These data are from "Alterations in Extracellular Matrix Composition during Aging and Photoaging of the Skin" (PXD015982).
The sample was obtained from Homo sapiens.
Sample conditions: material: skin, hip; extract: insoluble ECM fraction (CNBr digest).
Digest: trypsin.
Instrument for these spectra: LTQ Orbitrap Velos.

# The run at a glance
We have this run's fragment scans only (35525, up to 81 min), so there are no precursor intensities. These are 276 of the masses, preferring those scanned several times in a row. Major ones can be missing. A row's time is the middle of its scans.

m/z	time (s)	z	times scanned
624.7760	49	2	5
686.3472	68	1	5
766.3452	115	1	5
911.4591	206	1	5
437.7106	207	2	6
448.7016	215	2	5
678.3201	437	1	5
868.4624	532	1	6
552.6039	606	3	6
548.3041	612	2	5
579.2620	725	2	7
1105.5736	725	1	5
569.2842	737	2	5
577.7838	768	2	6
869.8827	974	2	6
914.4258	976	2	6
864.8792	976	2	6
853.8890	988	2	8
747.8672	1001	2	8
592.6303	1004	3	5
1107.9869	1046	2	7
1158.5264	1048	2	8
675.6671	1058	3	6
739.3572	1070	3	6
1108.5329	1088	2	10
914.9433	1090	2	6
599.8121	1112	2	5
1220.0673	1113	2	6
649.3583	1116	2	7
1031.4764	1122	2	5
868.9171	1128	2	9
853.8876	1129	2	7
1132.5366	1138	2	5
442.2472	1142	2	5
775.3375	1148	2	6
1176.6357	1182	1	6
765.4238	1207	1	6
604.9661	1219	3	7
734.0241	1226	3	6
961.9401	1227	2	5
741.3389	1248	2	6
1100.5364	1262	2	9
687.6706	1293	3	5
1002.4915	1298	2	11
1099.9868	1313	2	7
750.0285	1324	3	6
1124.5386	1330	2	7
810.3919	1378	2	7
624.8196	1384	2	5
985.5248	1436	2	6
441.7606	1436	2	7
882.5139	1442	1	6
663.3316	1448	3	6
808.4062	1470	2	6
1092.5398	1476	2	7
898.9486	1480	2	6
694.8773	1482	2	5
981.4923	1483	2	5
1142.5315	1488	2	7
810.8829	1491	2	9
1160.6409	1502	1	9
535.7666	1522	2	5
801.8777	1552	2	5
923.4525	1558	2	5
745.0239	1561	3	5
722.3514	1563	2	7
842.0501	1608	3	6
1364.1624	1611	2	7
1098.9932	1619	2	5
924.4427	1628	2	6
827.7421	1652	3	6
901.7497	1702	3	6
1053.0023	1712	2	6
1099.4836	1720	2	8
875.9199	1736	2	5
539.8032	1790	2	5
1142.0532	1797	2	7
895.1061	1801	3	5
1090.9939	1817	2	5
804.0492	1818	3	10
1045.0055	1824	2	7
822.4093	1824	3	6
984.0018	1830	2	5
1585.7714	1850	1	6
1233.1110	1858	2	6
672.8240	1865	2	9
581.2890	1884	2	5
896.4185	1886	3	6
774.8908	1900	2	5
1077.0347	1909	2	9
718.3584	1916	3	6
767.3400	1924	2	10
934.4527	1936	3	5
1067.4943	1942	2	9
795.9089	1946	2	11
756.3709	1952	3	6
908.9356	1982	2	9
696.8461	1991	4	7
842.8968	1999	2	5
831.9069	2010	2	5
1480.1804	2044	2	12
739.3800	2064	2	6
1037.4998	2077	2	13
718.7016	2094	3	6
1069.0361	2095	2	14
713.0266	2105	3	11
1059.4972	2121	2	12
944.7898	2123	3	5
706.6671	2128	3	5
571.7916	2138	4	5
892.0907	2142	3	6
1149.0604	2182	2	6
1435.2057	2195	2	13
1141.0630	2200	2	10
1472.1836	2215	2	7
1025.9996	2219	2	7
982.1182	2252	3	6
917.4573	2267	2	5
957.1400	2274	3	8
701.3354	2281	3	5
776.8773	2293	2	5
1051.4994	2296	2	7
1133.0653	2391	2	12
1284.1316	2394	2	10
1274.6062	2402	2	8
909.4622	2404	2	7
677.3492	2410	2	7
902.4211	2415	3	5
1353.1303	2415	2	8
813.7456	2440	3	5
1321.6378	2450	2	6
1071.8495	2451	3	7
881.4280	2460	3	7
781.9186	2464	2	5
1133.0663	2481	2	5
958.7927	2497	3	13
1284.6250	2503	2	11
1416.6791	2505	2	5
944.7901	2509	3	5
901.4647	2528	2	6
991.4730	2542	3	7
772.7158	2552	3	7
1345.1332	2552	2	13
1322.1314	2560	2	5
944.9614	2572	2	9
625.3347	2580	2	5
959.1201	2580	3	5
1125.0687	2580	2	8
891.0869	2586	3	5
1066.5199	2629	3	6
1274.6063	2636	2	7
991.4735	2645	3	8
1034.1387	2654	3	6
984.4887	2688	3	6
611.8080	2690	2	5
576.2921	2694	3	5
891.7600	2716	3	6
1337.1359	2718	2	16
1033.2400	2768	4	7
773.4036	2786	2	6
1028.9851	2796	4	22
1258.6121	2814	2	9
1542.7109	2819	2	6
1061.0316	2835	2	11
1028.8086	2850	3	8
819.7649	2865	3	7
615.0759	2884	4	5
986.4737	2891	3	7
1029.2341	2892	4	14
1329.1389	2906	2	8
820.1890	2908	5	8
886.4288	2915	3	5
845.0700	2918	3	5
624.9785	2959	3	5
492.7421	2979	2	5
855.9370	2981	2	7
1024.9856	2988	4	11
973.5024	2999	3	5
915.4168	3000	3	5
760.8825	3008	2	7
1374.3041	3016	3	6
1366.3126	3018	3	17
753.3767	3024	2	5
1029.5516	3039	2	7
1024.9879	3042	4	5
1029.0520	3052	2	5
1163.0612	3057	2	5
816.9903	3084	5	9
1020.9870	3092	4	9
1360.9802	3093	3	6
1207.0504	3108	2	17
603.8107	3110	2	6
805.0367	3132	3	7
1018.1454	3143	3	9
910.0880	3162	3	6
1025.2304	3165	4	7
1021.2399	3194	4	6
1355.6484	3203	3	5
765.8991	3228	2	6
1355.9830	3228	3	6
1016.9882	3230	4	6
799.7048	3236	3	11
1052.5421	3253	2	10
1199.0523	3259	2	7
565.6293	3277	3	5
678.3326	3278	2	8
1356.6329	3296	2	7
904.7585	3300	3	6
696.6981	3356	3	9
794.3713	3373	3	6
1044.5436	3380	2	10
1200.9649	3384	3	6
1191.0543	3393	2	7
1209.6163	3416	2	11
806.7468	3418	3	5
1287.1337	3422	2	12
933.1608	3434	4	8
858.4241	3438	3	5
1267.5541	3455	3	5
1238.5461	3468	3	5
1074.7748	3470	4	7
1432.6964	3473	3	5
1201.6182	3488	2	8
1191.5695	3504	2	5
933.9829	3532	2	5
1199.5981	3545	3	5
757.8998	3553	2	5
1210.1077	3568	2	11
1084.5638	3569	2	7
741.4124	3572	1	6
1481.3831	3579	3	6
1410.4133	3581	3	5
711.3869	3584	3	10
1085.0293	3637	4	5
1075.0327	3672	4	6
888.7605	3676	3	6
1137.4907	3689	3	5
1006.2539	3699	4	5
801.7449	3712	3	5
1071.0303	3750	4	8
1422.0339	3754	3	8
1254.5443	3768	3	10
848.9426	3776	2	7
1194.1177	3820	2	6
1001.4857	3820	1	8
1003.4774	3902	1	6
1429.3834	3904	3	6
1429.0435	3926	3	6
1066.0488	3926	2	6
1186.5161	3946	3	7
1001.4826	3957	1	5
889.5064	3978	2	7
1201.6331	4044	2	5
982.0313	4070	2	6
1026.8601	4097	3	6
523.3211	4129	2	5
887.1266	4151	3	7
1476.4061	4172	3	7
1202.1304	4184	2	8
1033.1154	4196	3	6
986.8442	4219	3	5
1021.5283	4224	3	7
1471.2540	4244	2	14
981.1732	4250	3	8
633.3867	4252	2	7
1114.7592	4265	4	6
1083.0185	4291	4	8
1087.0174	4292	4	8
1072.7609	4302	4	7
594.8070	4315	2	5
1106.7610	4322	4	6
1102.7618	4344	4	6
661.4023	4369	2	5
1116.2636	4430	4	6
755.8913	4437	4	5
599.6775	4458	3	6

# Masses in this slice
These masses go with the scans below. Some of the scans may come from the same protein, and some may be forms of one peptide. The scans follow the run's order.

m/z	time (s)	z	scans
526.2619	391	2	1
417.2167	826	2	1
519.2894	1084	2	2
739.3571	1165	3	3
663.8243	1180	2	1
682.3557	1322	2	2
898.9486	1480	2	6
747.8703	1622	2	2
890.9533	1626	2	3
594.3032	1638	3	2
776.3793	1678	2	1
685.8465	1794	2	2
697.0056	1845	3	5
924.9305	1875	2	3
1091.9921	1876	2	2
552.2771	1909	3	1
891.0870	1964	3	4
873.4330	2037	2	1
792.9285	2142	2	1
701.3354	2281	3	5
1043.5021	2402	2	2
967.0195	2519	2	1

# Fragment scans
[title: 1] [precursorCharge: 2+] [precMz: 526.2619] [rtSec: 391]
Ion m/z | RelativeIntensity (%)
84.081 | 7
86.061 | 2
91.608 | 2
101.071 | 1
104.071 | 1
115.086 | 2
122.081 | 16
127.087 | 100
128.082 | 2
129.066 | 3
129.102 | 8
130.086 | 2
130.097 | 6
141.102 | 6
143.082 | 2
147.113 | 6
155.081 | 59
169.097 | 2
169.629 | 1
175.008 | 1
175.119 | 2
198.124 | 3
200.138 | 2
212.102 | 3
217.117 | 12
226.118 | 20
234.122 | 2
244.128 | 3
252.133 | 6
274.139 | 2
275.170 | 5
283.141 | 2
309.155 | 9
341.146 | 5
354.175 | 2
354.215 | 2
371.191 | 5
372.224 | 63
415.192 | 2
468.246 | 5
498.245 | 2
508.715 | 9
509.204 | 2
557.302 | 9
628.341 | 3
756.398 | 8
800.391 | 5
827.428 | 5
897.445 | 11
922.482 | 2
Labelled peaks:
  147.113 y1+ +K
  275.170 y3+ +GA
  372.224 y4+ +P
  557.302 y6+ +GQ
  800.391 y9+ +GAD
  897.445 y10+ +P
  155.081 b2+ +GP
  252.133 b3+ +P
  309.155 b4+ +G
  129.102 y1-H2O+
  130.086 y1-NH3+
  200.138 y2-H2O+
  354.215 y4-H2O+
  234.122 b3-H2O+
  127.087 a2+
  129.066 internal-GA
  198.124 internal-QP-CO
  226.118 internal-QP
  283.141 internal-GQP
  341.146 internal-PGAD
  354.175 internal-QPGA
  84.081 imm(K-NH3)
  101.071 imm(Q)
Peptide call: GPPGADGQPGAK (confident)
Protein: Collagen alpha-1(I) chain (COL1A1, P02452) (or a close relative)

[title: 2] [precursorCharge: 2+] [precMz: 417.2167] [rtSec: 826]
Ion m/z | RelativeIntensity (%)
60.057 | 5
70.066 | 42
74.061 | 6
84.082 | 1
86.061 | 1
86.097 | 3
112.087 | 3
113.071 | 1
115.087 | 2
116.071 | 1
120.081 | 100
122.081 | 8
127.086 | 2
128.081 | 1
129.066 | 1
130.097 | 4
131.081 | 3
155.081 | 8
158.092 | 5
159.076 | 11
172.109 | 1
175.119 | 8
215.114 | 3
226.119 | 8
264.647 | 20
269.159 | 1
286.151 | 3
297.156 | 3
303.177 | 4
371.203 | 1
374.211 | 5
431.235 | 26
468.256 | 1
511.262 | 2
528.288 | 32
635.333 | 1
Labelled peaks:
  175.119 y1+ +R
  303.177 y3+ +AG
  374.211 y4+ +A
  431.235 y5+ +G
  528.288 y6+ +P
  264.647 y6++
  159.076 b2+ +TG
  158.092 y1-NH3+
  215.114 y2-NH3+
  286.151 y3-NH3+
  511.262 y6-NH3+
  74.061 a1+
  131.081 a2+
  127.086 internal-PG-CO
  129.066 internal-GA
  155.081 internal-PG
  226.119 internal-PGA
  297.156 internal-PGAA
  70.066 imm(P)
  112.087 imm(R-NH3)
  120.081 imm(F)
Peptide call: TGFPGAAGR (confident)
Protein: Collagen alpha-1(I) chain (COL1A1, P02452) (or a close relative)

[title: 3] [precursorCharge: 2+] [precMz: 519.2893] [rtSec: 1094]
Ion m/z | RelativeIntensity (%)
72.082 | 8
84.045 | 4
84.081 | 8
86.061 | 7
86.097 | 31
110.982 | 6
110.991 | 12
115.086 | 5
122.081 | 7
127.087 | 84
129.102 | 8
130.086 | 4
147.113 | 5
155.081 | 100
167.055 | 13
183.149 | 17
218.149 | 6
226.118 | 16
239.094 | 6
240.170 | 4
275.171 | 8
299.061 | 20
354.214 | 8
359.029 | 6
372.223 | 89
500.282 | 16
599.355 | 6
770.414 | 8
Labelled peaks:
  147.113 y1+ +K
  218.149 y2+ +A
  275.171 y3+ +G
  372.223 y4+ +P
  500.282 y6+ +GA
  599.355 y7+ +V
  770.414 y9+ +GN
  155.081 b2+ +GP
  129.102 y1-H2O+
  130.086 y1-NH3+
  354.214 y4-H2O+
  127.087 a2+
  240.170 a3+
  226.118 internal-GAP
  72.082 imm(V)
  84.081 imm(K-NH3)
  86.097 imm(L/I)
Peptide call: GPIGNVGAPGAK (confident)
Protein: Collagen alpha-1(I) chain (COL1A1, P02452)

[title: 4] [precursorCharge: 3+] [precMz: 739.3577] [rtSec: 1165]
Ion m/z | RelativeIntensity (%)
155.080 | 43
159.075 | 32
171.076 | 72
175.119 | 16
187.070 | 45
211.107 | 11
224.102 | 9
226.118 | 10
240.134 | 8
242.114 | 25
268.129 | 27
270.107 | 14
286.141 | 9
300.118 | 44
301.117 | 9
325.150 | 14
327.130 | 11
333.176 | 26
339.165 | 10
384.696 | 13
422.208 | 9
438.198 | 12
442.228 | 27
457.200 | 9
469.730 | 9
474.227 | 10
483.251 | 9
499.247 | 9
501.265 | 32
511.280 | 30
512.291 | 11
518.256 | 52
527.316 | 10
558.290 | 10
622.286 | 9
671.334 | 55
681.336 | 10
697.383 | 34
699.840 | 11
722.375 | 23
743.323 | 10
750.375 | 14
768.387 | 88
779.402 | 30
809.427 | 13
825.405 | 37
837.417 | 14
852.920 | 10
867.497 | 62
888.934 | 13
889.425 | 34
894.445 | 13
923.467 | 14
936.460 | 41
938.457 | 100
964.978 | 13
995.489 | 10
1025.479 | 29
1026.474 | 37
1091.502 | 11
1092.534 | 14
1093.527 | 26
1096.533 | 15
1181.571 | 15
Labelled peaks:
  333.176 y3+ +GEK
  501.265 y5+ +PA
  558.290 y6+ +G
  671.334 y7+ +P(ox)
  768.387 y8+ +P
  384.696 y8++
  825.405 y9+ +G
  938.457 y10+ +P(ox)
  469.730 y10++
  518.256 y11++ +P
  1092.534 y12+ +G
  936.460 y20++
  964.978 y21++ +G
  187.070 b2+ +GE
  483.251 y5-H2O+
  750.375 y8-H2O+
  270.107 b3-H2O+
  327.130 b4-H2O+
  1026.474 b23-H2O++
  159.075 a2+
  155.080 internal-GP
  171.076 internal-P(ox)G
  211.107 internal-PP(ox)
  226.118 internal-GPA
  268.129 internal-GPP(ox)
  286.141 internal-GEV
  300.118 internal-P(ox)GE
  325.150 internal-GPP(ox)G
  339.165 internal-P(ox)GPA
  438.198 internal-P(ox)GPP(ox)G
Peptide call: GETGPAGRP(ox)GEVGPP(ox)GPP(ox)GPAGEK (leaning)
Protein: Collagen alpha-1(I) chain (COL1A1, P02452), if the peptide is right

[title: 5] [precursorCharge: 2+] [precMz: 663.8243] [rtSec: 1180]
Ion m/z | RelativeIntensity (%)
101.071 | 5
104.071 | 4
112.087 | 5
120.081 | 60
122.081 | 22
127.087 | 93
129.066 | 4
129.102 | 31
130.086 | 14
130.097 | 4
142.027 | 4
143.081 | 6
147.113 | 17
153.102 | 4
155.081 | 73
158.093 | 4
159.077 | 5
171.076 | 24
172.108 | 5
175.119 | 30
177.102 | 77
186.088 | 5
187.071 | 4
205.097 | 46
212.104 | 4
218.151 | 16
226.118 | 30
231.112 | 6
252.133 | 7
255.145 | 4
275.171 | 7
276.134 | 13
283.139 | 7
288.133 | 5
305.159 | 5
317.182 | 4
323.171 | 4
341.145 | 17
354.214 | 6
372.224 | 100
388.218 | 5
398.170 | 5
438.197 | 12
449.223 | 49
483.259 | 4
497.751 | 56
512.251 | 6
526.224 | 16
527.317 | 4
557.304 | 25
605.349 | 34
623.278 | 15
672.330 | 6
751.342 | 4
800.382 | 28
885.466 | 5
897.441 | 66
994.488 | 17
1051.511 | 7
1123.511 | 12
Compared with scan 1, this peptide measures about 275.12 Da heavier. The peaks in common include scan 1's y1+, y3+, y4+, y6+, y9+ and y10+.
Labelled peaks:
  147.113 y1+ +K
  218.151 y2+ +A
  275.171 y3+ +G
  372.224 y4+ +P
  557.304 y6+ +GQ
  672.330 y7+ +D
  800.382 y9+ +GA
  897.441 y10+ +P
  449.223 y10++
  994.488 y11+ +P
  497.751 y11++
  1051.511 y12+ +G
  205.097 b2+ +GF
  276.134 b3+ +A
  129.102 y1-H2O+
  130.086 y1-NH3+
  354.214 y4-H2O+
  483.259 y5-NH3+
  177.102 a2+
  127.087 internal-GP-CO
  129.066 internal-AG
  155.081 internal-GP
  158.093 internal-GQ-CO
  159.077 internal-AD-CO
  186.088 internal-GQ
  187.071 internal-AD
  226.118 internal-QP
  252.133 internal-GPP
  283.139 internal-GQP
  323.171 internal-AGPP
  341.145 internal-PGAD
  398.170 internal-DGQP
  438.197 internal-PPGAD
  526.224 internal-PGADGQ
  101.071 imm(Q)
  120.081 imm(F)
Peptide call: GFAGPPGADGQPGAK (confident)
Protein: Collagen alpha-1(I) chain (COL1A1, P02452) (or a close relative)

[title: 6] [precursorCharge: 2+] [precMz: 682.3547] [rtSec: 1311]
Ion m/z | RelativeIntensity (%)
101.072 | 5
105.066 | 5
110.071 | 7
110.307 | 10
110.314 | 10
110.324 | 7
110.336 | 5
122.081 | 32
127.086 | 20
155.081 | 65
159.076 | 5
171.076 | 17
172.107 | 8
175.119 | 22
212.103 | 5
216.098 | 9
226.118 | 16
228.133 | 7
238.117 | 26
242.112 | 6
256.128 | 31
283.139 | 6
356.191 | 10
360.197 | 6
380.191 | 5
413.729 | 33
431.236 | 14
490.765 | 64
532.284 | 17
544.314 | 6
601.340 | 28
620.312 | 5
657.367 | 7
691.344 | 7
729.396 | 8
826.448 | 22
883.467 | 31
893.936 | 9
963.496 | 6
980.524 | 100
Labelled peaks:
  175.119 y1+ +R
  360.197 y3+ +GQ
  431.236 y4+ +A
  544.314 y5+ +I
  601.340 y6+ +G
  729.396 y7+ +Q
  826.448 y8+ +P
  413.729 y8++
  883.467 y9+ +G
  980.524 y10+ +P
  490.765 y10++
  226.118 b3+ +GAP
  283.139 b4+ +G
  963.496 y10-NH3+
  532.284 y11-H2O++
  101.072 a2+
  127.086 internal-PG-CO
  155.081 internal-PG
  159.076 internal-GT
  238.117 internal-PGT-H2O
  256.128 internal-PGT
  380.191 internal-PGPQ
Peptide call: GAPGTPGPQGIAGQR (confident)
Protein: Collagen alpha-1(I) chain (COL1A1, P02452)

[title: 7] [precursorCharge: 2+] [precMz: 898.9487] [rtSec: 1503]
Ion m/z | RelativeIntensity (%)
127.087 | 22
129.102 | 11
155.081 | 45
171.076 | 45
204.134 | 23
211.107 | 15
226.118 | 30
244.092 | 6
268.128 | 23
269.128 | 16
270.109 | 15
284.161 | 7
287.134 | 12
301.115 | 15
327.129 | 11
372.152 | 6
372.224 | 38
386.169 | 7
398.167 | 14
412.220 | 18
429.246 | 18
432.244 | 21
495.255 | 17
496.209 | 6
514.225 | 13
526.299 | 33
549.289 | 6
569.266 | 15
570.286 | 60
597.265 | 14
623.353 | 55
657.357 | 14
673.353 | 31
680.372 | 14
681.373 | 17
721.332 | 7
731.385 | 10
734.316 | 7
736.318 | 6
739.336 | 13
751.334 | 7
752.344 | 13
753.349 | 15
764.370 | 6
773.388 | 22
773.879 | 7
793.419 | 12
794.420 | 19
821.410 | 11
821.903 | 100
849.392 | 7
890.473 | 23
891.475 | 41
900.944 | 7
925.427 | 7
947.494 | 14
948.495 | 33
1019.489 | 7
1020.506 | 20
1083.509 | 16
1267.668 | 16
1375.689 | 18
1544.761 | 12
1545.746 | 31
Labelled peaks:
  204.134 y2+ +GK
  372.224 y4+ +PA
  429.246 y5+ +G
  526.299 y6+ +P
  623.353 y7+ +P
  680.372 y8+ +G
  793.419 y9+ +P(ox)
  890.473 y10+ +P
  947.494 y11+ +G
  412.220 y5-NH3+
  129.102 a2+
  226.118 internal-AGP
  268.128 internal-GPP(ox)
Peptide call: VGPP(ox)GPSGNAGPP(ox)GPPGPAGK (tentative); alternatively VGP(ox)PGPSGNAGPP(ox)GPPGPAGK (doubtful)
The doubt is over which residue is modified.
Protein: Collagen alpha-1(I) chain (COL1A1, P02452), if the peptide is right

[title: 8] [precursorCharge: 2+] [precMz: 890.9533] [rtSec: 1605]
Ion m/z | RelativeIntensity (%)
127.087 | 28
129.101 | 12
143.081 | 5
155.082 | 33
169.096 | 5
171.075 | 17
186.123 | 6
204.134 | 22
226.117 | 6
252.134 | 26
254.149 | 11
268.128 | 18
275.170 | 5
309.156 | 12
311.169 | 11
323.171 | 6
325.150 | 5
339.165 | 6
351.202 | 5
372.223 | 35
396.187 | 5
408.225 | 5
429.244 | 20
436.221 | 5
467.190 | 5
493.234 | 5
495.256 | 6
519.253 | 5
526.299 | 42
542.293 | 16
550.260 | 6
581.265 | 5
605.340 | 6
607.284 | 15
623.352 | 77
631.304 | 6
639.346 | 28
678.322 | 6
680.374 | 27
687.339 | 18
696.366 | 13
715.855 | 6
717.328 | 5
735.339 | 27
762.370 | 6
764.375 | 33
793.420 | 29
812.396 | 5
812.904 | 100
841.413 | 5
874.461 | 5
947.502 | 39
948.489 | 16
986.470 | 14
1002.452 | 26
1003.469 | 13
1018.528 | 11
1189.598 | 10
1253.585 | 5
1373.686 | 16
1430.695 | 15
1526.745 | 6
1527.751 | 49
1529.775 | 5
Labelled peaks:
  204.134 y2+ +GK
  275.170 y3+ +A
  372.223 y4+ +P
  429.244 y5+ +G
  526.299 y6+ +P
  623.352 y7+ +P
  680.374 y8+ +G
  793.420 y9+ +P(ox)
  947.502 y11+ +GP
  1018.528 y12+ +A
  1189.598 y14+ +GN
  1373.686 y16+ +PS
  687.339 y16++
  1430.695 y17+ +G
  715.855 y17++
  1527.751 y18+ +P
  764.375 y18++
  812.904 y19++ +P
  841.413 y20++ +G
  254.149 b3+ +VGP
  351.202 b4+ +P
  408.225 b5+ +G
  186.123 y2-H2O+
  129.101 a2+
  127.087 internal-GP-CO
  143.081 internal-P(ox)G-CO
  155.082 internal-GP
  169.096 internal-PA
  171.075 internal-P(ox)G
  226.117 internal-AGP
  252.134 internal-GPP
  268.128 internal-GPP(ox)
  309.156 internal-GPPG
  323.171 internal-PGPA
  325.150 internal-GPP(ox)G
  339.165 internal-PGPS
  396.187 internal-PGPSG
  436.221 internal-PPGPS
  519.253 internal-PP(ox)GPPG
Peptide call: VGPPGPSGNAGPP(ox)GPPGPAGK (tentative); alternatively VGPPGPSGNAGPPGPP(ox)GPAGK (doubtful)
The doubt is over which residue is modified.
Protein: Collagen alpha-1(I) chain (COL1A1, P02452), if the peptide is right

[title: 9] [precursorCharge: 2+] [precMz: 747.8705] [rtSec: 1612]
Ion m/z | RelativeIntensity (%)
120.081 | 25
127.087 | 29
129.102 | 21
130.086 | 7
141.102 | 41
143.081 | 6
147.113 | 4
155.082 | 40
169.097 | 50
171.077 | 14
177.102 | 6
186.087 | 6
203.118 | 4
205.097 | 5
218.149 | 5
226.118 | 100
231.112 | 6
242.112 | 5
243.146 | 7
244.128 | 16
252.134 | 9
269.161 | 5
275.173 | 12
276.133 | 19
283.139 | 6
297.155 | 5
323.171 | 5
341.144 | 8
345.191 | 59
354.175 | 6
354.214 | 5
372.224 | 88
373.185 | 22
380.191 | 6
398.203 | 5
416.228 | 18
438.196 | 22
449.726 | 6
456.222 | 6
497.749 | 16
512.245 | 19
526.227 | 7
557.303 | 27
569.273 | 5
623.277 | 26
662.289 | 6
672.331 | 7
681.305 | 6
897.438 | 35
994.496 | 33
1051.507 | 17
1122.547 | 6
Compared with scan 5, the neutral mass is about 168.09 Da heavier. Shared peaks include scan 5's y3+, y4+, y6+, y7+, y10+, y11+, y11++ and y12+. Shifted by that mass: scan 5's b2+ to 373.185 (b4+ here).
Labelled peaks:
  147.113 y1+ +K
  218.149 y2+ +A
  275.173 y3+ +G
  372.224 y4+ +P
  557.303 y6+ +GQ
  672.331 y7+ +D
  897.438 y10+ +PGA
  994.496 y11+ +P
  497.749 y11++
  1051.507 y12+ +G
  1122.547 y13+ +A
  169.097 b2+ +PA
  226.118 b3+ +G
  373.185 b4+ +F
  129.102 y1-H2O+
  130.086 y1-NH3+
  354.214 y4-H2O+
  141.102 a2+
  345.191 a4+
  127.087 internal-GP-CO
  155.082 internal-GP
  177.102 internal-GF-CO
  186.087 internal-GQ
  205.097 internal-GF
  252.134 internal-GPP
  276.133 internal-AGF
  283.139 internal-GQP
  323.171 internal-AGPP
  341.144 internal-PGAD
  354.175 internal-QPGA
  438.196 internal-PPGAD
  526.227 internal-PGADGQ
  120.081 imm(F)
Peptide call: PAGFAGPPGADGQPGAK (confident)
Protein: Collagen alpha-1(I) chain (COL1A1, P02452) (or a close relative)

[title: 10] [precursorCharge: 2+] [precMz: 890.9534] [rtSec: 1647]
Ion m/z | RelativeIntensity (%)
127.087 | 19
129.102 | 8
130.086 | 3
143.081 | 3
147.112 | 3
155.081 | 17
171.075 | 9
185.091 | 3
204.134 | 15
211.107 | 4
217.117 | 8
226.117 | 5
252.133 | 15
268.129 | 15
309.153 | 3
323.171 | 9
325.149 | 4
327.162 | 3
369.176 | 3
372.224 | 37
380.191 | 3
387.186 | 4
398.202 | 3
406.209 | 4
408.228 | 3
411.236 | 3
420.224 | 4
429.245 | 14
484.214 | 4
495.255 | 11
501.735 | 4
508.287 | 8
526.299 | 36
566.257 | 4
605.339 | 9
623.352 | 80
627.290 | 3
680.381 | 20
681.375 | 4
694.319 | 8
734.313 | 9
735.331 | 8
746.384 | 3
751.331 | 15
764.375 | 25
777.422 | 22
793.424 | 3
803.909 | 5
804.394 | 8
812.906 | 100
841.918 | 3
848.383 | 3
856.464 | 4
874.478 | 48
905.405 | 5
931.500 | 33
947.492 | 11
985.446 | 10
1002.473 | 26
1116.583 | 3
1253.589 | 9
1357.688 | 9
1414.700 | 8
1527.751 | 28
Labelled peaks:
  147.112 y1+ +K
  204.134 y2+ +G
  372.224 y4+ +PA
  429.245 y5+ +G
  526.299 y6+ +P
  623.352 y7+ +P
  680.381 y8+ +G
  777.422 y9+ +P
  874.478 y10+ +P
  931.500 y11+ +G
  1116.583 y13+ +NA
  1357.688 y16+ +PSG
  1414.700 y17+ +G
  1527.751 y18+ +P(ox)
  764.375 y18++
  812.906 y19++ +P
  130.086 y1-NH3+
  803.909 y19-H2O++
  804.394 y19-NH3++
  406.209 b5-H2O+
  129.102 a2+
  127.087 internal-GP-CO
  143.081 internal-P(ox)G-CO
  155.081 internal-GP
  171.075 internal-P(ox)G
  185.091 internal-PS
  211.107 internal-PP(ox)
  226.117 internal-AGP
  252.133 internal-GPP
  268.129 internal-GPP(ox)
  309.153 internal-GPPG
  323.171 internal-AGPP
  325.149 internal-GPP(ox)G
  380.191 internal-PGPAG
  420.224 internal-PPGPA
  484.214 internal-PSGNAG
Peptide call: VGPP(ox)GPSGNAGPPGPPGPAGK (fairly confident)
Protein: Collagen alpha-1(I) chain (COL1A1, P02452)

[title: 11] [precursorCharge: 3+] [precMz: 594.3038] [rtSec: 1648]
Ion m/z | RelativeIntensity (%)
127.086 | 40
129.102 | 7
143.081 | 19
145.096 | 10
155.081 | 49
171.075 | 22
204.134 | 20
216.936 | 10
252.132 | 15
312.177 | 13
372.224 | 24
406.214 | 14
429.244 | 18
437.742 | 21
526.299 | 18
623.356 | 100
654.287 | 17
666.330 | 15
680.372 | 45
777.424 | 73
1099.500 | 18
Labelled peaks:
  204.134 y2+ +GK
  372.224 y4+ +PA
  429.244 y5+ +G
  526.299 y6+ +P
  623.356 y7+ +P
  312.177 y7++
  680.372 y8+ +G
  777.424 y9+ +P
  437.742 y10++ +P
  129.102 a2+
  127.086 internal-GP-CO
  143.081 internal-P(ox)G-CO
  155.081 internal-GP
  171.075 internal-P(ox)G
  252.132 internal-GPP
Peptide call: VGPP(ox)GPSGNAGPPGPPGPAGK (doubtful)
Protein: Collagen alpha-1(I) chain (COL1A1, P02452), if the peptide is right

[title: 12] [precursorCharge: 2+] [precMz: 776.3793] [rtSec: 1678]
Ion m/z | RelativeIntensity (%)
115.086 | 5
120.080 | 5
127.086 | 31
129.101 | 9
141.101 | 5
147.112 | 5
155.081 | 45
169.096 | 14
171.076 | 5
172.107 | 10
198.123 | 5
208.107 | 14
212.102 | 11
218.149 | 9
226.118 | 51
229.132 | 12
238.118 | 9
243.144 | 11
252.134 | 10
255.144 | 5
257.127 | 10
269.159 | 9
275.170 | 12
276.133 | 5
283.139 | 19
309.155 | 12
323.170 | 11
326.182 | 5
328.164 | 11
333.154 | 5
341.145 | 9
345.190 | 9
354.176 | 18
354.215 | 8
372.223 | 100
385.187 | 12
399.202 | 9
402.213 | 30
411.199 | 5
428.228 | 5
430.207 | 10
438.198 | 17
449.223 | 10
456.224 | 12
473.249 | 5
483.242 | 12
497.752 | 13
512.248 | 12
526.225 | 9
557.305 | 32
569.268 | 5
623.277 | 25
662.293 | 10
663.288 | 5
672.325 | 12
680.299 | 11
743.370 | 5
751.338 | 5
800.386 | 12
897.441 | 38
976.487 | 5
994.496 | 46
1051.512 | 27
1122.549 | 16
Relative to scan 9, this peptide measures about 57.02 Da heavier. Recurring here: scan 9's y4+, y6+, y7+, y10+, y11+, y11++, y12+ and y13+. Shifted by that mass: that scan's b2+ to 226.118 (b3+ here), b3+ to 283.139 (b4+ here), b4+ to 430.207 (b5+ here).
Labelled peaks:
  147.112 y1+ +K
  218.149 y2+ +A
  275.170 y3+ +G
  372.223 y4+ +P
  557.305 y6+ +GQ
  672.325 y7+ +D
  743.370 y8+ +A
  800.386 y9+ +G
  897.441 y10+ +P
  449.223 y10++
  994.496 y11+ +P
  497.752 y11++
  1051.512 y12+ +G
  1122.549 y13+ +A
  155.081 b2+ +GP
  226.118 b3+ +A
  283.139 b4+ +G
  430.207 b5+ +F
  129.101 y1-H2O+
  354.215 y4-H2O+
  976.487 y11-H2O+
  208.107 b3-H2O+
  127.086 a2+
  198.123 a3+
  255.144 a4+
  402.213 a5+
  141.101 internal-PA-CO
  169.096 internal-PA
  252.134 internal-GPP
  276.133 internal-AGF
  309.155 internal-GPPG
  323.170 internal-AGPP
  333.154 internal-GFAG
  341.145 internal-PGAD
  354.176 internal-QPGA
  438.198 internal-PPGAD
  526.225 internal-PGADGQ
  120.080 imm(F)
Peptide call: GPAGFAGPPGADGQPGAK (confident)
Protein: Collagen alpha-1(I) chain (COL1A1, P02452) (or a close relative)

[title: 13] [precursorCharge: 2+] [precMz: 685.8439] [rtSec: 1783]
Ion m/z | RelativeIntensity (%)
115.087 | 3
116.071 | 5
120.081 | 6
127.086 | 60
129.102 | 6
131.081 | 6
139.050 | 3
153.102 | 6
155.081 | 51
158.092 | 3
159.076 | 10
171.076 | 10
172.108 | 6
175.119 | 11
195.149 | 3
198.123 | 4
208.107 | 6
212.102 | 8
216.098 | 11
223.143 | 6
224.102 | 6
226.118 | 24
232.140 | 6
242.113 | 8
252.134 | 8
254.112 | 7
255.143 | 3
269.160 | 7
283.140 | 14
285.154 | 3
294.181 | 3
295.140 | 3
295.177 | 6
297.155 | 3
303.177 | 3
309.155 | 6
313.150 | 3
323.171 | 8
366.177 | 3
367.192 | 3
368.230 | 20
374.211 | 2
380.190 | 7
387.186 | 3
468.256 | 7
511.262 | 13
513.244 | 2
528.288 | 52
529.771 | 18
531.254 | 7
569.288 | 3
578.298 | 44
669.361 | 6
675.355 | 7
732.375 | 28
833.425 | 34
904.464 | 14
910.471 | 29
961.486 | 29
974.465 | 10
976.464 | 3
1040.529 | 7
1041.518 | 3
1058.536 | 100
Relative to scan 2, this peptide measures about 537.25 Da heavier. Shared peaks include that scan's y1+, y3+, y4+ and y6+.
Labelled peaks:
  175.119 y1+ +R
  232.140 y2+ +G
  303.177 y3+ +A
  374.211 y4+ +A
  528.288 y6+ +PG
  675.355 y7+ +F
  732.375 y8+ +G
  833.425 y9+ +T
  904.464 y10+ +A
  961.486 y11+ +G
  1058.536 y12+ +P
  529.771 y12++
  578.298 y13++ +P
  159.076 b2+ +SA
  216.098 b3+ +G
  313.150 b4+ +P
  158.092 y1-NH3+
  511.262 y6-NH3+
  1040.529 y12-H2O+
  1041.518 y12-NH3+
  569.288 y13-H2O++
  295.140 b4-H2O+
  131.081 a2+
  285.154 a4+
  127.086 internal-GP-CO
  155.081 internal-GP
  226.118 internal-AGP
  252.134 internal-GPP
  297.155 internal-PGAA
  309.155 internal-GPPG
  323.171 internal-AGPP
  531.254 internal-PGATGF
  120.081 imm(F)
Peptide call: SAGPPGATGFPGAAGR (confident)
Protein: Collagen alpha-1(I) chain (COL1A1, P02452)

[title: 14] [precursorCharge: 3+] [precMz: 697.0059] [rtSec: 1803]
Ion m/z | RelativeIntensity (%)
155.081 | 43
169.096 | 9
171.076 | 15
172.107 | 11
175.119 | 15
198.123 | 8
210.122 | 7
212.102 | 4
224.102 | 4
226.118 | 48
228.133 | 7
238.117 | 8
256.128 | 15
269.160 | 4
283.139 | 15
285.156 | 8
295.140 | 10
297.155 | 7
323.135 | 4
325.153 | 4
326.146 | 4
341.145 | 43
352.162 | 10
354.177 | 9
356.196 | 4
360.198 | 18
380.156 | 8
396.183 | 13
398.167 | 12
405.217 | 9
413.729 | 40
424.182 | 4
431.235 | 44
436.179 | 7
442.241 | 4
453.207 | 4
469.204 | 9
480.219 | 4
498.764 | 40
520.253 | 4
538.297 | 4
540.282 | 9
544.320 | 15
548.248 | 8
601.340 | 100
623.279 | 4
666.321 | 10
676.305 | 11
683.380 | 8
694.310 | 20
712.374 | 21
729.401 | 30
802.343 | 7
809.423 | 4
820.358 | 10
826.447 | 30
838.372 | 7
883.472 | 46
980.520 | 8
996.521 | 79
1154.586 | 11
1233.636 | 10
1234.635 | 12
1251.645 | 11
Labelled peaks:
  175.119 y1+ +R
  360.198 y3+ +GQ
  431.235 y4+ +A
  544.320 y5+ +I
  601.340 y6+ +G
  729.401 y7+ +Q
  826.447 y8+ +P
  413.729 y8++
  883.472 y9+ +G
  442.241 y9++
  996.521 y10+ +P(ox)
  498.764 y10++
  1154.586 y12+ +GT
  1251.645 y13+ +P
  838.372 b11+
  712.374 y7-NH3+
  809.423 y8-NH3+
  405.217 y8-NH3++
  540.282 y11-H2O++
  1233.636 y13-H2O+
  224.102 b3-H2O+
  352.162 b5-H2O+
  820.358 b11-H2O+
  155.081 internal-PG
  169.096 internal-PA
  171.076 internal-P(ox)G
  198.123 internal-PQ-CO
  226.118 internal-PQ
  238.117 internal-PGT-H2O
  256.128 internal-PGT
  283.139 internal-GPQ
  297.155 internal-PAGA
  341.145 internal-PGAD
  398.167 internal-PGADG
  453.207 internal-P(ox)GPQG
  1234.635 y13-H2O+ isotope
Peptide call: GSPGADGPAGAPGTP(ox)GPQGIAGQR (tentative)
Protein: Collagen alpha-1(I) chain (COL1A1, P02452), if the peptide is right

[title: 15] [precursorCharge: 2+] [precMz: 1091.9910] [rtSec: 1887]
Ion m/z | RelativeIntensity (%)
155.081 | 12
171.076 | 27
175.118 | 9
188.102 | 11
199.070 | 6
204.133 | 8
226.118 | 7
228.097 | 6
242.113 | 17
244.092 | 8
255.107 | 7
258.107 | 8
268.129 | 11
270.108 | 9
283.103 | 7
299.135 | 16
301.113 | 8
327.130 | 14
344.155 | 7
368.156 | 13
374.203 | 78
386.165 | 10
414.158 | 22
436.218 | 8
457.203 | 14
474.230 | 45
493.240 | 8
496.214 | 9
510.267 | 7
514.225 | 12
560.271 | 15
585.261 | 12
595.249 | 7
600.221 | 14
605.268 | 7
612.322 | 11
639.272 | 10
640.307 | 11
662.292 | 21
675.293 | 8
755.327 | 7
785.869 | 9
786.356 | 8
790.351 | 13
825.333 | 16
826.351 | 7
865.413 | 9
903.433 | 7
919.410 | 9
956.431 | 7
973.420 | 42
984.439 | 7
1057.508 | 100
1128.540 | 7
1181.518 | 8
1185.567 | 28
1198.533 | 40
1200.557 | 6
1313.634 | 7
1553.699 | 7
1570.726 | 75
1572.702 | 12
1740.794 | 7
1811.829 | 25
Labelled peaks:
  175.118 y1+ +R
  474.230 y4+ +P(ox)GE
  605.268 y5+ +M
  662.292 y6+ +G
  790.351 y7+ +Q
  903.433 y8+ +L
  1057.508 y10+ +PG
  1128.540 y11+ +A
  1185.567 y12+ +G
  1313.634 y13+ +Q
  1570.726 y16+ +P(ox)GS
  785.869 y16++
  1811.829 y19+ +P(ox)GA
  244.092 b3+ +GDA
  301.113 b4+ +G
  344.155 y3-NH3+
  457.203 y4-NH3+
  1553.699 y16-NH3+
  283.103 b4-H2O+
  595.249 b8-H2O+
  155.081 internal-PG
  171.076 internal-P(ox)G
  226.118 internal-GAP
  242.113 internal-GAP(ox)
  258.107 internal-P(ox)GS
  299.135 internal-GAP(ox)G
  386.165 internal-P(ox)GSQ
  514.225 internal-P(ox)GSQGA
Peptide call: GDAGAP(ox)GAP(ox)GSQGAPGLQGMP(ox)GER (leaning)
Protein: Collagen alpha-1(I) chain (COL1A1, P02452), if the peptide is right

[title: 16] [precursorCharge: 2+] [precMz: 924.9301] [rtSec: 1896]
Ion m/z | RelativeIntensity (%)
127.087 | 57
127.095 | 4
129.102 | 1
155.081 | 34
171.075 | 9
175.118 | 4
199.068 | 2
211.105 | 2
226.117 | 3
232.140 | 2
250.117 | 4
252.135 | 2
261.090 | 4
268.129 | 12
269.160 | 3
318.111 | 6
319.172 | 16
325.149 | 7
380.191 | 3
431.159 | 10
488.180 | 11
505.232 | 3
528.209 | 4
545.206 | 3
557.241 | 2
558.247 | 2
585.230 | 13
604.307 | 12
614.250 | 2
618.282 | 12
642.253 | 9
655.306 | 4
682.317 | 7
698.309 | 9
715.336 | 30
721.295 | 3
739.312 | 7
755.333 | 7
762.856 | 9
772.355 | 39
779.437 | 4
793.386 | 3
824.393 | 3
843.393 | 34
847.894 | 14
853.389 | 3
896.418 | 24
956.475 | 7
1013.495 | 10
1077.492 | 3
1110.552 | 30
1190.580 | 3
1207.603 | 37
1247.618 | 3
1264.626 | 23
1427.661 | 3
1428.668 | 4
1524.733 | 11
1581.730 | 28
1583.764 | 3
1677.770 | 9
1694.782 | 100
Labelled peaks:
  175.118 y1+ +R
  232.140 y2+ +G
  319.172 y3+ +S
  505.232 y5+ +GE
  618.282 y6+ +P(ox)
  715.336 y7+ +P
  772.355 y8+ +G
  843.393 y9+ +A
  956.475 y10+ +L
  1013.495 y11+ +G
  1110.552 y12+ +P
  1207.603 y13+ +P
  604.307 y13++
  1264.626 y14+ +G
  762.856 y16++ +P(ox)M(ox)
  1581.730 y17+ +G
  1694.782 y18+ +P(ox)
  847.894 y18++
  896.418 y19++ +P
  155.081 b2+ +GP
  268.129 b3+ +P(ox)
  325.149 b4+ +G
  585.230 b6+ +P(ox)M(ox)
  642.253 b7+ +G
  739.312 b8+ +P
  1077.492 b12+
  698.309 y7-NH3+
  755.333 y8-NH3+
  1190.580 y13-NH3+
  1677.770 y18-NH3+
  250.117 b3-H2O+
  721.295 b8-H2O+
  127.087 a2+
  557.241 a6+
  171.075 internal-P(ox)G
  211.105 internal-PP(ox)
  226.117 internal-AGP
  252.135 internal-GPP
  261.090 internal-P(ox)M(ox)
  318.111 internal-GP(ox)M(ox)
  431.159 internal-P(ox)GP(ox)M(ox)
  488.180 internal-P(ox)GP(ox)M(ox)G
  528.209 internal-PP(ox)GP(ox)M(ox)
Peptide call: GPP(ox)GP(ox)M(ox)GPPGLAGPP(ox)GESGR (fairly confident)
Protein: Collagen alpha-1(I) chain (COL1A1, P02452)

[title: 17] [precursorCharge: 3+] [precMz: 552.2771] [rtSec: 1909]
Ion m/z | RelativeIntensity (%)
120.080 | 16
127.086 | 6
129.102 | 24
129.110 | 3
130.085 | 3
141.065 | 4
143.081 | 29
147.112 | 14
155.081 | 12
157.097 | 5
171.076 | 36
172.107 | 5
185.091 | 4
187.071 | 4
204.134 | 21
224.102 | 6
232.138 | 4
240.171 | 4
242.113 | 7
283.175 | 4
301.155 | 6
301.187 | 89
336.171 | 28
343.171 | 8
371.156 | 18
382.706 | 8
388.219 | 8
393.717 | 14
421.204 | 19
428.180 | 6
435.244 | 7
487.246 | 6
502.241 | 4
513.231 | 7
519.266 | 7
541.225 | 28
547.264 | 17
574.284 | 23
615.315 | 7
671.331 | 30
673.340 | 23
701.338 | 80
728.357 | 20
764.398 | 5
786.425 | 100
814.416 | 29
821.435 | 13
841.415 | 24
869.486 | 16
Labelled peaks:
  147.112 y1+ +K
  204.134 y2+ +G
  301.187 y3+ +P
  487.246 y5+ +GE
  574.284 y6+ +S
  671.331 y7+ +P
  336.171 y7++
  728.357 y8+ +G
  841.415 y9+ +P(ox)
  421.204 y9++
  187.071 b2+ +GE
  343.171 b3+ +R
  547.264 b5+ +GF
  701.338 b7+ +PG
  814.416 b8+ +L
  129.102 y1-H2O+
  130.085 y1-NH3+
  283.175 y3-H2O+
  519.266 a5+
  673.340 a7+
  786.425 a8+
  127.086 internal-PG-CO
  143.081 internal-P(ox)G-CO
  155.081 internal-PG
  157.097 internal-PS-CO
  171.076 internal-P(ox)G
  185.091 internal-PS
  224.102 internal-GPS-H2O
  242.113 internal-GPS
  371.156 internal-PSGE
  541.225 internal-P(ox)GPSGE
  120.080 imm(F)
Peptide call: GERGFPGLP(ox)GPSGEPGK (fairly confident)
Protein: Collagen alpha-1(I) chain (COL1A1, P02452) (or a close relative)

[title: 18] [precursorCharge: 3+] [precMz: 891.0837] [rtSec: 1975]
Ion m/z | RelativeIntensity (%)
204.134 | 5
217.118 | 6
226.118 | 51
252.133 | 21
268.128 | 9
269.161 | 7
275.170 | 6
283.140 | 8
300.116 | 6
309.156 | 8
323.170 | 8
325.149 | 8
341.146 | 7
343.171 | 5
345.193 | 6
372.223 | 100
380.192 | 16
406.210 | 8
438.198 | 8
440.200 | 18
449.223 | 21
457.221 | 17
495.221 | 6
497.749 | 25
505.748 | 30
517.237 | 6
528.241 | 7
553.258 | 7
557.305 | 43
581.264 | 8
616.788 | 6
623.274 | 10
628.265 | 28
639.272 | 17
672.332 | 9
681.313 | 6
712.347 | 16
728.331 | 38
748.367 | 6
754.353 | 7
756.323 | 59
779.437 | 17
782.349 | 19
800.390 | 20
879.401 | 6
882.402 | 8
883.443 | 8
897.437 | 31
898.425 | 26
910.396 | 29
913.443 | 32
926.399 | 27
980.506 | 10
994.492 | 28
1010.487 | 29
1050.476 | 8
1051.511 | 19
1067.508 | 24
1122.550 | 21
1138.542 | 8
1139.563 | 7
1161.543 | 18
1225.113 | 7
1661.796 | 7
Labelled peaks:
  275.170 y3+ +GAK
  372.223 y4+ +P
  557.305 y6+ +GQ
  672.332 y7+ +D
  800.390 y9+ +GA
  913.443 y10+ +P(ox)
  457.221 y10++
  1010.487 y11+ +P
  505.748 y11++
  1067.508 y12+ +G
  1138.542 y13+ +A
  1051.511 y24++
  756.323 b8+
  910.396 b10+ +PG
  1161.543 b13+ +PPG
  581.264 b13++
  1661.796 b19+
  1050.476 y12-NH3+
  495.221 b11-H2O++
  728.331 a8+
  882.402 a10+
  226.118 internal-QP
  252.133 internal-PGP
  268.128 internal-GPP(ox)
  283.140 internal-GQP
  309.156 internal-GPPG
  323.170 internal-PGPA
  325.149 internal-GPP(ox)G
  341.146 internal-GEPG
  343.171 internal-RGE
  380.192 internal-PGPAG
  406.210 internal-PGPPG
  628.265 internal-P(ox)GDRGE
Peptide call: GAP(ox)GDRGEPGPPGPAGFAGPP(ox)GADGQPGAK (doubtful)
Protein: Collagen alpha-1(I) chain (COL1A1, P02452), if the peptide is right

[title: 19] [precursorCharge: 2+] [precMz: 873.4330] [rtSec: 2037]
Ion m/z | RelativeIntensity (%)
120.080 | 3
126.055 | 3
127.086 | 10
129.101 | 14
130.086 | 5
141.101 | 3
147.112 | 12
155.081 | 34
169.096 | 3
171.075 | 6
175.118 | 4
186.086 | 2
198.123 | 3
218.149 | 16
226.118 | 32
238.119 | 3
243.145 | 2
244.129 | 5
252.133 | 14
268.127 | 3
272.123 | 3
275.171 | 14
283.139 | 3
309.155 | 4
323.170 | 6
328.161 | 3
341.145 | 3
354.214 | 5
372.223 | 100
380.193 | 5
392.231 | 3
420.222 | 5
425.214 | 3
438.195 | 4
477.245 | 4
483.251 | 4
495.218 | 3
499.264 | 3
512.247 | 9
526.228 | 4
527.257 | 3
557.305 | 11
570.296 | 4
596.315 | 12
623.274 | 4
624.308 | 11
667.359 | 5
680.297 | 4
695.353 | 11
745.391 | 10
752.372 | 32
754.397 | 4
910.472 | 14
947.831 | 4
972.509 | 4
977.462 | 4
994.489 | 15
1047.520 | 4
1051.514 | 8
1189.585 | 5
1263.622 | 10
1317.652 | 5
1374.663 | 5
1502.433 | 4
Relative to scan 12, the neutral mass is about 194.11 Da heavier. The peaks in common include that scan's y1+, y2+, y3+, y4+, y6+, y11+ and y12+. Moved by the same mass: that scan's b3+ to 420.222 (b5+ here), b4+ to 477.245 (b6+ here), b5+ to 624.308 (b7+ here).
Labelled peaks:
  147.112 y1+ +K
  218.149 y2+ +A
  275.171 y3+ +G
  372.223 y4+ +P
  557.305 y6+ +GQ
  994.489 y11+
  1051.514 y12+ +G
  252.133 b3+ +PPG
  420.222 b5+ +PA
  477.245 b6+ +G
  624.308 b7+ +F
  695.353 b8+ +A
  752.372 b9+ +G
  129.101 y1-H2O+
  130.086 y1-NH3+
  354.214 y4-H2O+
  483.251 y5-NH3+
  977.462 y11-NH3+
  392.231 a5+
  596.315 a7+
  667.359 a8+
  127.086 internal-PG-CO
  141.101 internal-PA-CO
  155.081 internal-PG
  169.096 internal-PA
  186.086 internal-GQ
  198.123 internal-QP-CO
  226.118 internal-QP
  283.139 internal-GQP
  309.155 internal-GPPG
  323.170 internal-PGPA
  341.145 internal-PGAD
  380.193 internal-PGPAG
  438.195 internal-PPGAD
  495.218 internal-PPGADG
  526.228 internal-PGADGQ
  527.257 internal-PGPAGF
  120.080 imm(F)
Peptide call: PPGPAGFAGPPGADGQPGAK (confident)
Protein: Collagen alpha-1(I) chain (COL1A1, P02452) (or a close relative)

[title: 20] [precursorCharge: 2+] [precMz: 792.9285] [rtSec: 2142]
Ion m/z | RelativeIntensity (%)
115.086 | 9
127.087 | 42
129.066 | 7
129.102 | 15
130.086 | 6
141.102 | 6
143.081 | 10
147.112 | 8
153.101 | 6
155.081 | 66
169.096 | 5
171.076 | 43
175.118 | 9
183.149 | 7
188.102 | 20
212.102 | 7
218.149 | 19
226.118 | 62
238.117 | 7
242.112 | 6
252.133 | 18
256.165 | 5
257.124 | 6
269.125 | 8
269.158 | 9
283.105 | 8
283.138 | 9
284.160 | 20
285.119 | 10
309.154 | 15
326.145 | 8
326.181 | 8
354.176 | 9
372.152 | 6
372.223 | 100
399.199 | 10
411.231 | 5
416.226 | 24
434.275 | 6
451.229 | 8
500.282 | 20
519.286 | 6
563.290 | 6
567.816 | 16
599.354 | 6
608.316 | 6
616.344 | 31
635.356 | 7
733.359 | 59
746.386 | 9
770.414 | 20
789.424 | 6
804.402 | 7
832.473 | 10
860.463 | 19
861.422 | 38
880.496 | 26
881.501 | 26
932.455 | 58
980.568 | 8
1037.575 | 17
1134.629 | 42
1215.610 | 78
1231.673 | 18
Relative to scan 3, the neutral mass is about 547.28 Da heavier. The peaks in common include scan 3's y1+, y2+, y4+, y6+, y7+ and y9+.
Labelled peaks:
  147.112 y1+ +K
  218.149 y2+ +A
  372.223 y4+ +PG
  500.282 y6+ +GA
  599.354 y7+ +V
  770.414 y9+ +GN
  1037.575 y12+ +GPI
  519.286 y12++
  1134.629 y13+ +P
  567.816 y13++
  1231.673 y14+ +P
  616.344 y14++
  129.066 b2+ +AG
  226.118 b3+ +P
  354.176 b5+ +AG
  451.229 b6+ +P
  129.102 y1-H2O+
  130.086 y1-NH3+
  326.181 a5+
  252.133 internal-GPP
  283.138 internal-GPAG
  309.154 internal-GPPG
Peptide call: AGPAGPPGPIGNVGAPGAK (confident)
Protein: Collagen alpha-1(I) chain (COL1A1, P02452)

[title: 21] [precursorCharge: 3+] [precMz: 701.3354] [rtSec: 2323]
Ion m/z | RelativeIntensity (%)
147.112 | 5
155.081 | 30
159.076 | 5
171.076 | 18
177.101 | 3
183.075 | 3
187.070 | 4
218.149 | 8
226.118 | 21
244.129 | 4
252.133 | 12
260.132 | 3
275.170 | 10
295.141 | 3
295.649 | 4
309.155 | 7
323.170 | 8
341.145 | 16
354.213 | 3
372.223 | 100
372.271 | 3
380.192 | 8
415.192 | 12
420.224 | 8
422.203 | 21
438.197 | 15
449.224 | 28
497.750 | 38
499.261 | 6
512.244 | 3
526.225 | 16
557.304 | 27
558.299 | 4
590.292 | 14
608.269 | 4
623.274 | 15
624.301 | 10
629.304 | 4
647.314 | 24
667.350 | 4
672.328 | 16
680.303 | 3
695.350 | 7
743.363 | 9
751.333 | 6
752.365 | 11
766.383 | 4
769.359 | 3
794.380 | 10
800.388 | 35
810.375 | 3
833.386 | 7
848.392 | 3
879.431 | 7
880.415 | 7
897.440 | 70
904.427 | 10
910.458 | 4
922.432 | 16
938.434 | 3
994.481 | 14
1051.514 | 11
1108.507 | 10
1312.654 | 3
Against scan 19, the neutral mass is about 356.13 Da heavier. The peaks in common include that scan's y1+, y2+, y3+, y4+, y6+ and y12+. Shifted by that mass: that scan's b3+ to 608.269 (b7+ here), b9+ to 1108.507 (b13+ here).
Labelled peaks:
  147.112 y1+ +K
  218.149 y2+ +A
  275.170 y3+ +G
  372.223 y4+ +P
  557.304 y6+ +GQ
  672.328 y7+ +D
  743.363 y8+ +A
  800.388 y9+ +G
  897.440 y10+ +P
  449.224 y10++
  497.750 y11++ +P
  1051.514 y12+ +G
  187.070 b2+ +GE
  341.145 b4+ +PG
  438.197 b5+ +P
  608.269 b7+ +P(ox)G
  1108.507 b13+
  354.213 y4-H2O+
  879.431 y10-H2O+
  880.415 y10-NH3+
  159.076 a2+
  155.081 internal-PG
  171.076 internal-P(ox)G
  226.118 internal-QP
  252.133 internal-PGP
  309.155 internal-GPPG
  323.170 internal-AGPP
  422.203 internal-PGPP(ox)G
  526.225 internal-PGADGQ
Peptide call: GEPGPP(ox)GPAGFAGPPGADGQPGAK (leaning)
Protein: Collagen alpha-1(I) chain (COL1A1, P02452), if the peptide is right

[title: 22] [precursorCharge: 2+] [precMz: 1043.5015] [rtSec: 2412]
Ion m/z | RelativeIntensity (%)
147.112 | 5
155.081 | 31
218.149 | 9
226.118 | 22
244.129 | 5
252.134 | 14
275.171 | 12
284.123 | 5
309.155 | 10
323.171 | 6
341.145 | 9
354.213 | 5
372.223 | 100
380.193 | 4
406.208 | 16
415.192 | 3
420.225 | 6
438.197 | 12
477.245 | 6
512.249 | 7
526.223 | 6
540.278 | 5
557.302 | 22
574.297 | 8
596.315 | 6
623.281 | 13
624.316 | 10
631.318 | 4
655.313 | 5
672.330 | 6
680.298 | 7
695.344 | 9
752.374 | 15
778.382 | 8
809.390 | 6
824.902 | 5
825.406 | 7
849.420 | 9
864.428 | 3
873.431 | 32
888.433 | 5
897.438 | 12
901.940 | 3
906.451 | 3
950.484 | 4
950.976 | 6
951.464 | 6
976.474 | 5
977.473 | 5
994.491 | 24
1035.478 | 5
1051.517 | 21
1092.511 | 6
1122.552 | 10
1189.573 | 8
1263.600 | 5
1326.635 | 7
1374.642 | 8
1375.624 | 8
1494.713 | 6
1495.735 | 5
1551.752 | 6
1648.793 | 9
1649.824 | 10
Compared with scan 19, the neutral mass is about 340.14 Da heavier. The peaks in common include that scan's y1+, y2+, y3+, y4+, y6+, y11+ and y12+. Shifted by that mass: scan 19's b8+ to 1035.478 (b12+ here), b9+ to 1092.511 (b13+ here).
Labelled peaks:
  147.112 y1+ +K
  218.149 y2+ +A
  275.171 y3+ +G
  372.223 y4+ +P
  557.302 y6+ +GQ
  672.330 y7+ +D
  897.438 y10+ +PGA
  994.491 y11+ +P
  1051.517 y12+ +G
  1122.552 y13+ +A
  1326.635 y15+ +GF
  1551.752 y18+ +GPA
  1648.793 y19+ +P
  824.902 y19++
  873.431 y20++ +P
  901.940 y21++ +G
  284.123 b3+ +GEP
  341.145 b4+ +G
  438.197 b5+ +P
  1035.478 b12+
  1092.511 b13+ +G
  354.213 y4-H2O+
  540.278 y6-NH3+
  976.474 y11-H2O+
  977.473 y11-NH3+
  864.428 y20-H2O++
  155.081 internal-PG
  226.118 internal-QP
  252.134 internal-PGP
  309.155 internal-GPPG
  323.171 internal-PGPA
  380.193 internal-PGPAG
  406.208 internal-PGPPG
  420.225 internal-PPGPA
  477.245 internal-PPGPAG
  526.223 internal-PGADGQ
  825.406 y19++ isotope
Peptide call: GEPGPPGPAGFAGPPGADGQPGAK (confident)
Protein: Collagen alpha-1(I) chain (COL1A1, P02452)

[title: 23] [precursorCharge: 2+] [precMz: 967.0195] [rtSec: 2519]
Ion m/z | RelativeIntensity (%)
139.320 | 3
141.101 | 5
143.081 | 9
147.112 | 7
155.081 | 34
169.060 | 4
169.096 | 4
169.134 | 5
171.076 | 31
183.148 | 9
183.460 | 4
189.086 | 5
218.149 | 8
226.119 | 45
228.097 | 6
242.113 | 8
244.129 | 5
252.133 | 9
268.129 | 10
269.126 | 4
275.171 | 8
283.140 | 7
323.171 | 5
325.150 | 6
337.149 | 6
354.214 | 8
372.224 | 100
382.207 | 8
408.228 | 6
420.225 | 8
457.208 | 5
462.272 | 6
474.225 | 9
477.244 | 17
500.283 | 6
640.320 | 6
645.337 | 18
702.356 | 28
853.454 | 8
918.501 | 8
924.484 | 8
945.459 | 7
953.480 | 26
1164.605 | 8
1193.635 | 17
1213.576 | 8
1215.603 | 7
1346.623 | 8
Compared with scan 20, the neutral mass is about 348.18 Da heavier. Recurring here: scan 20's y1+, y2+, y4+ and y6+. Shifted by that mass: scan 20's b2+ to 477.244 (b6+ here), b5+ to 702.356 (b9+ here).
Labelled peaks:
  147.112 y1+ +K
  218.149 y2+ +A
  275.171 y3+ +G
  372.224 y4+ +P
  500.283 y6+ +GA
  918.501 y22++
  252.133 b3+ +PPG
  420.225 b5+ +PA
  477.244 b6+ +G
  645.337 b8+ +PA
  702.356 b9+ +G
  953.480 b12+ +PPG
  354.214 y4-H2O+
  141.101 internal-PA-CO
  155.081 internal-PG
  169.096 internal-PA
  226.119 internal-GPA
  283.140 internal-GPAG
  323.171 internal-PGPA
  382.207 internal-PIGN
  462.272 internal-PPGPI
Peptide call: PPGPAGPAGPPGPIGNVGAPGAK (confident)
Protein: Collagen alpha-1(I) chain (COL1A1, P02452)

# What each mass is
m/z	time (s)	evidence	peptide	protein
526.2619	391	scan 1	GPPGADGQPGAK	COL1A1 (or a close relative)
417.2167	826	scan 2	TGFPGAAGR	COL1A1 (or a close relative)
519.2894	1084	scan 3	GPIGNVGAPGAK	COL1A1
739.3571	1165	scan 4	GETGPAGRP(ox)GEVGPP(ox)GPP(ox)GPAGEK (uncertain)	COL1A1, if the peptide is right
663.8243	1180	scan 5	GFAGPPGADGQPGAK	COL1A1 (or a close relative)
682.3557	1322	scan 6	GAPGTPGPQGIAGQR	COL1A1
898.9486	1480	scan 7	VGPP(ox)GPSGNAGPP(ox)GPPGPAGK (uncertain)	COL1A1, if the peptide is right
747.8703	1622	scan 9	PAGFAGPPGADGQPGAK	COL1A1 (or a close relative)
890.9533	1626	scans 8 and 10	VGPP(ox)GPSGNAGPPGPPGPAGK	COL1A1
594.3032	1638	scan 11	VGPP(ox)GPSGNAGPPGPPGPAGK (only a guess)	COL1A1, if the peptide is right
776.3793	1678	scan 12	GPAGFAGPPGADGQPGAK	COL1A1 (or a close relative)
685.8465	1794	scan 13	SAGPPGATGFPGAAGR	COL1A1
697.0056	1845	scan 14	GSPGADGPAGAPGTP(ox)GPQGIAGQR (only a guess)	COL1A1, if the peptide is right
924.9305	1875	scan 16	GPP(ox)GP(ox)M(ox)GPPGLAGPP(ox)GESGR	COL1A1
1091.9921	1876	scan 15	GDAGAP(ox)GAP(ox)GSQGAPGLQGMP(ox)GER (uncertain)	COL1A1, if the peptide is right
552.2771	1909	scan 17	GERGFPGLP(ox)GPSGEPGK	COL1A1 (or a close relative)
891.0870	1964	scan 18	GAP(ox)GDRGEPGPPGPAGFAGPP(ox)GADGQPGAK (only a guess)	COL1A1, if the peptide is right
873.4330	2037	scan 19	PPGPAGFAGPPGADGQPGAK	COL1A1 (or a close relative)
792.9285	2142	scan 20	AGPAGPPGPIGNVGAPGAK	COL1A1
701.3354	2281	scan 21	GEPGPP(ox)GPAGFAGPPGADGQPGAK (uncertain)	COL1A1, if the peptide is right
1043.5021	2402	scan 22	GEPGPPGPAGFAGPPGADGQPGAK	COL1A1
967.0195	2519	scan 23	PPGPAGPAGPPGPIGNVGAPGAK	COL1A1

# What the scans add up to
- Scans 1, 2, 3, 5, 6, 9, 10, 12, 13, 16, 17, 19, 20, 22 and 23: 15 peptides of Collagen alpha-1(I) chain (COL1A1, P02452). These scans cover residues 803-826, 840-862, 867-903, 944-958, 968-984 and 995-1014 of its 1464 residues. 7 of the peptides could also come from a close relative. Scans 4, 7, 8, 11, 14, 15, 18 and 21 may belong here too.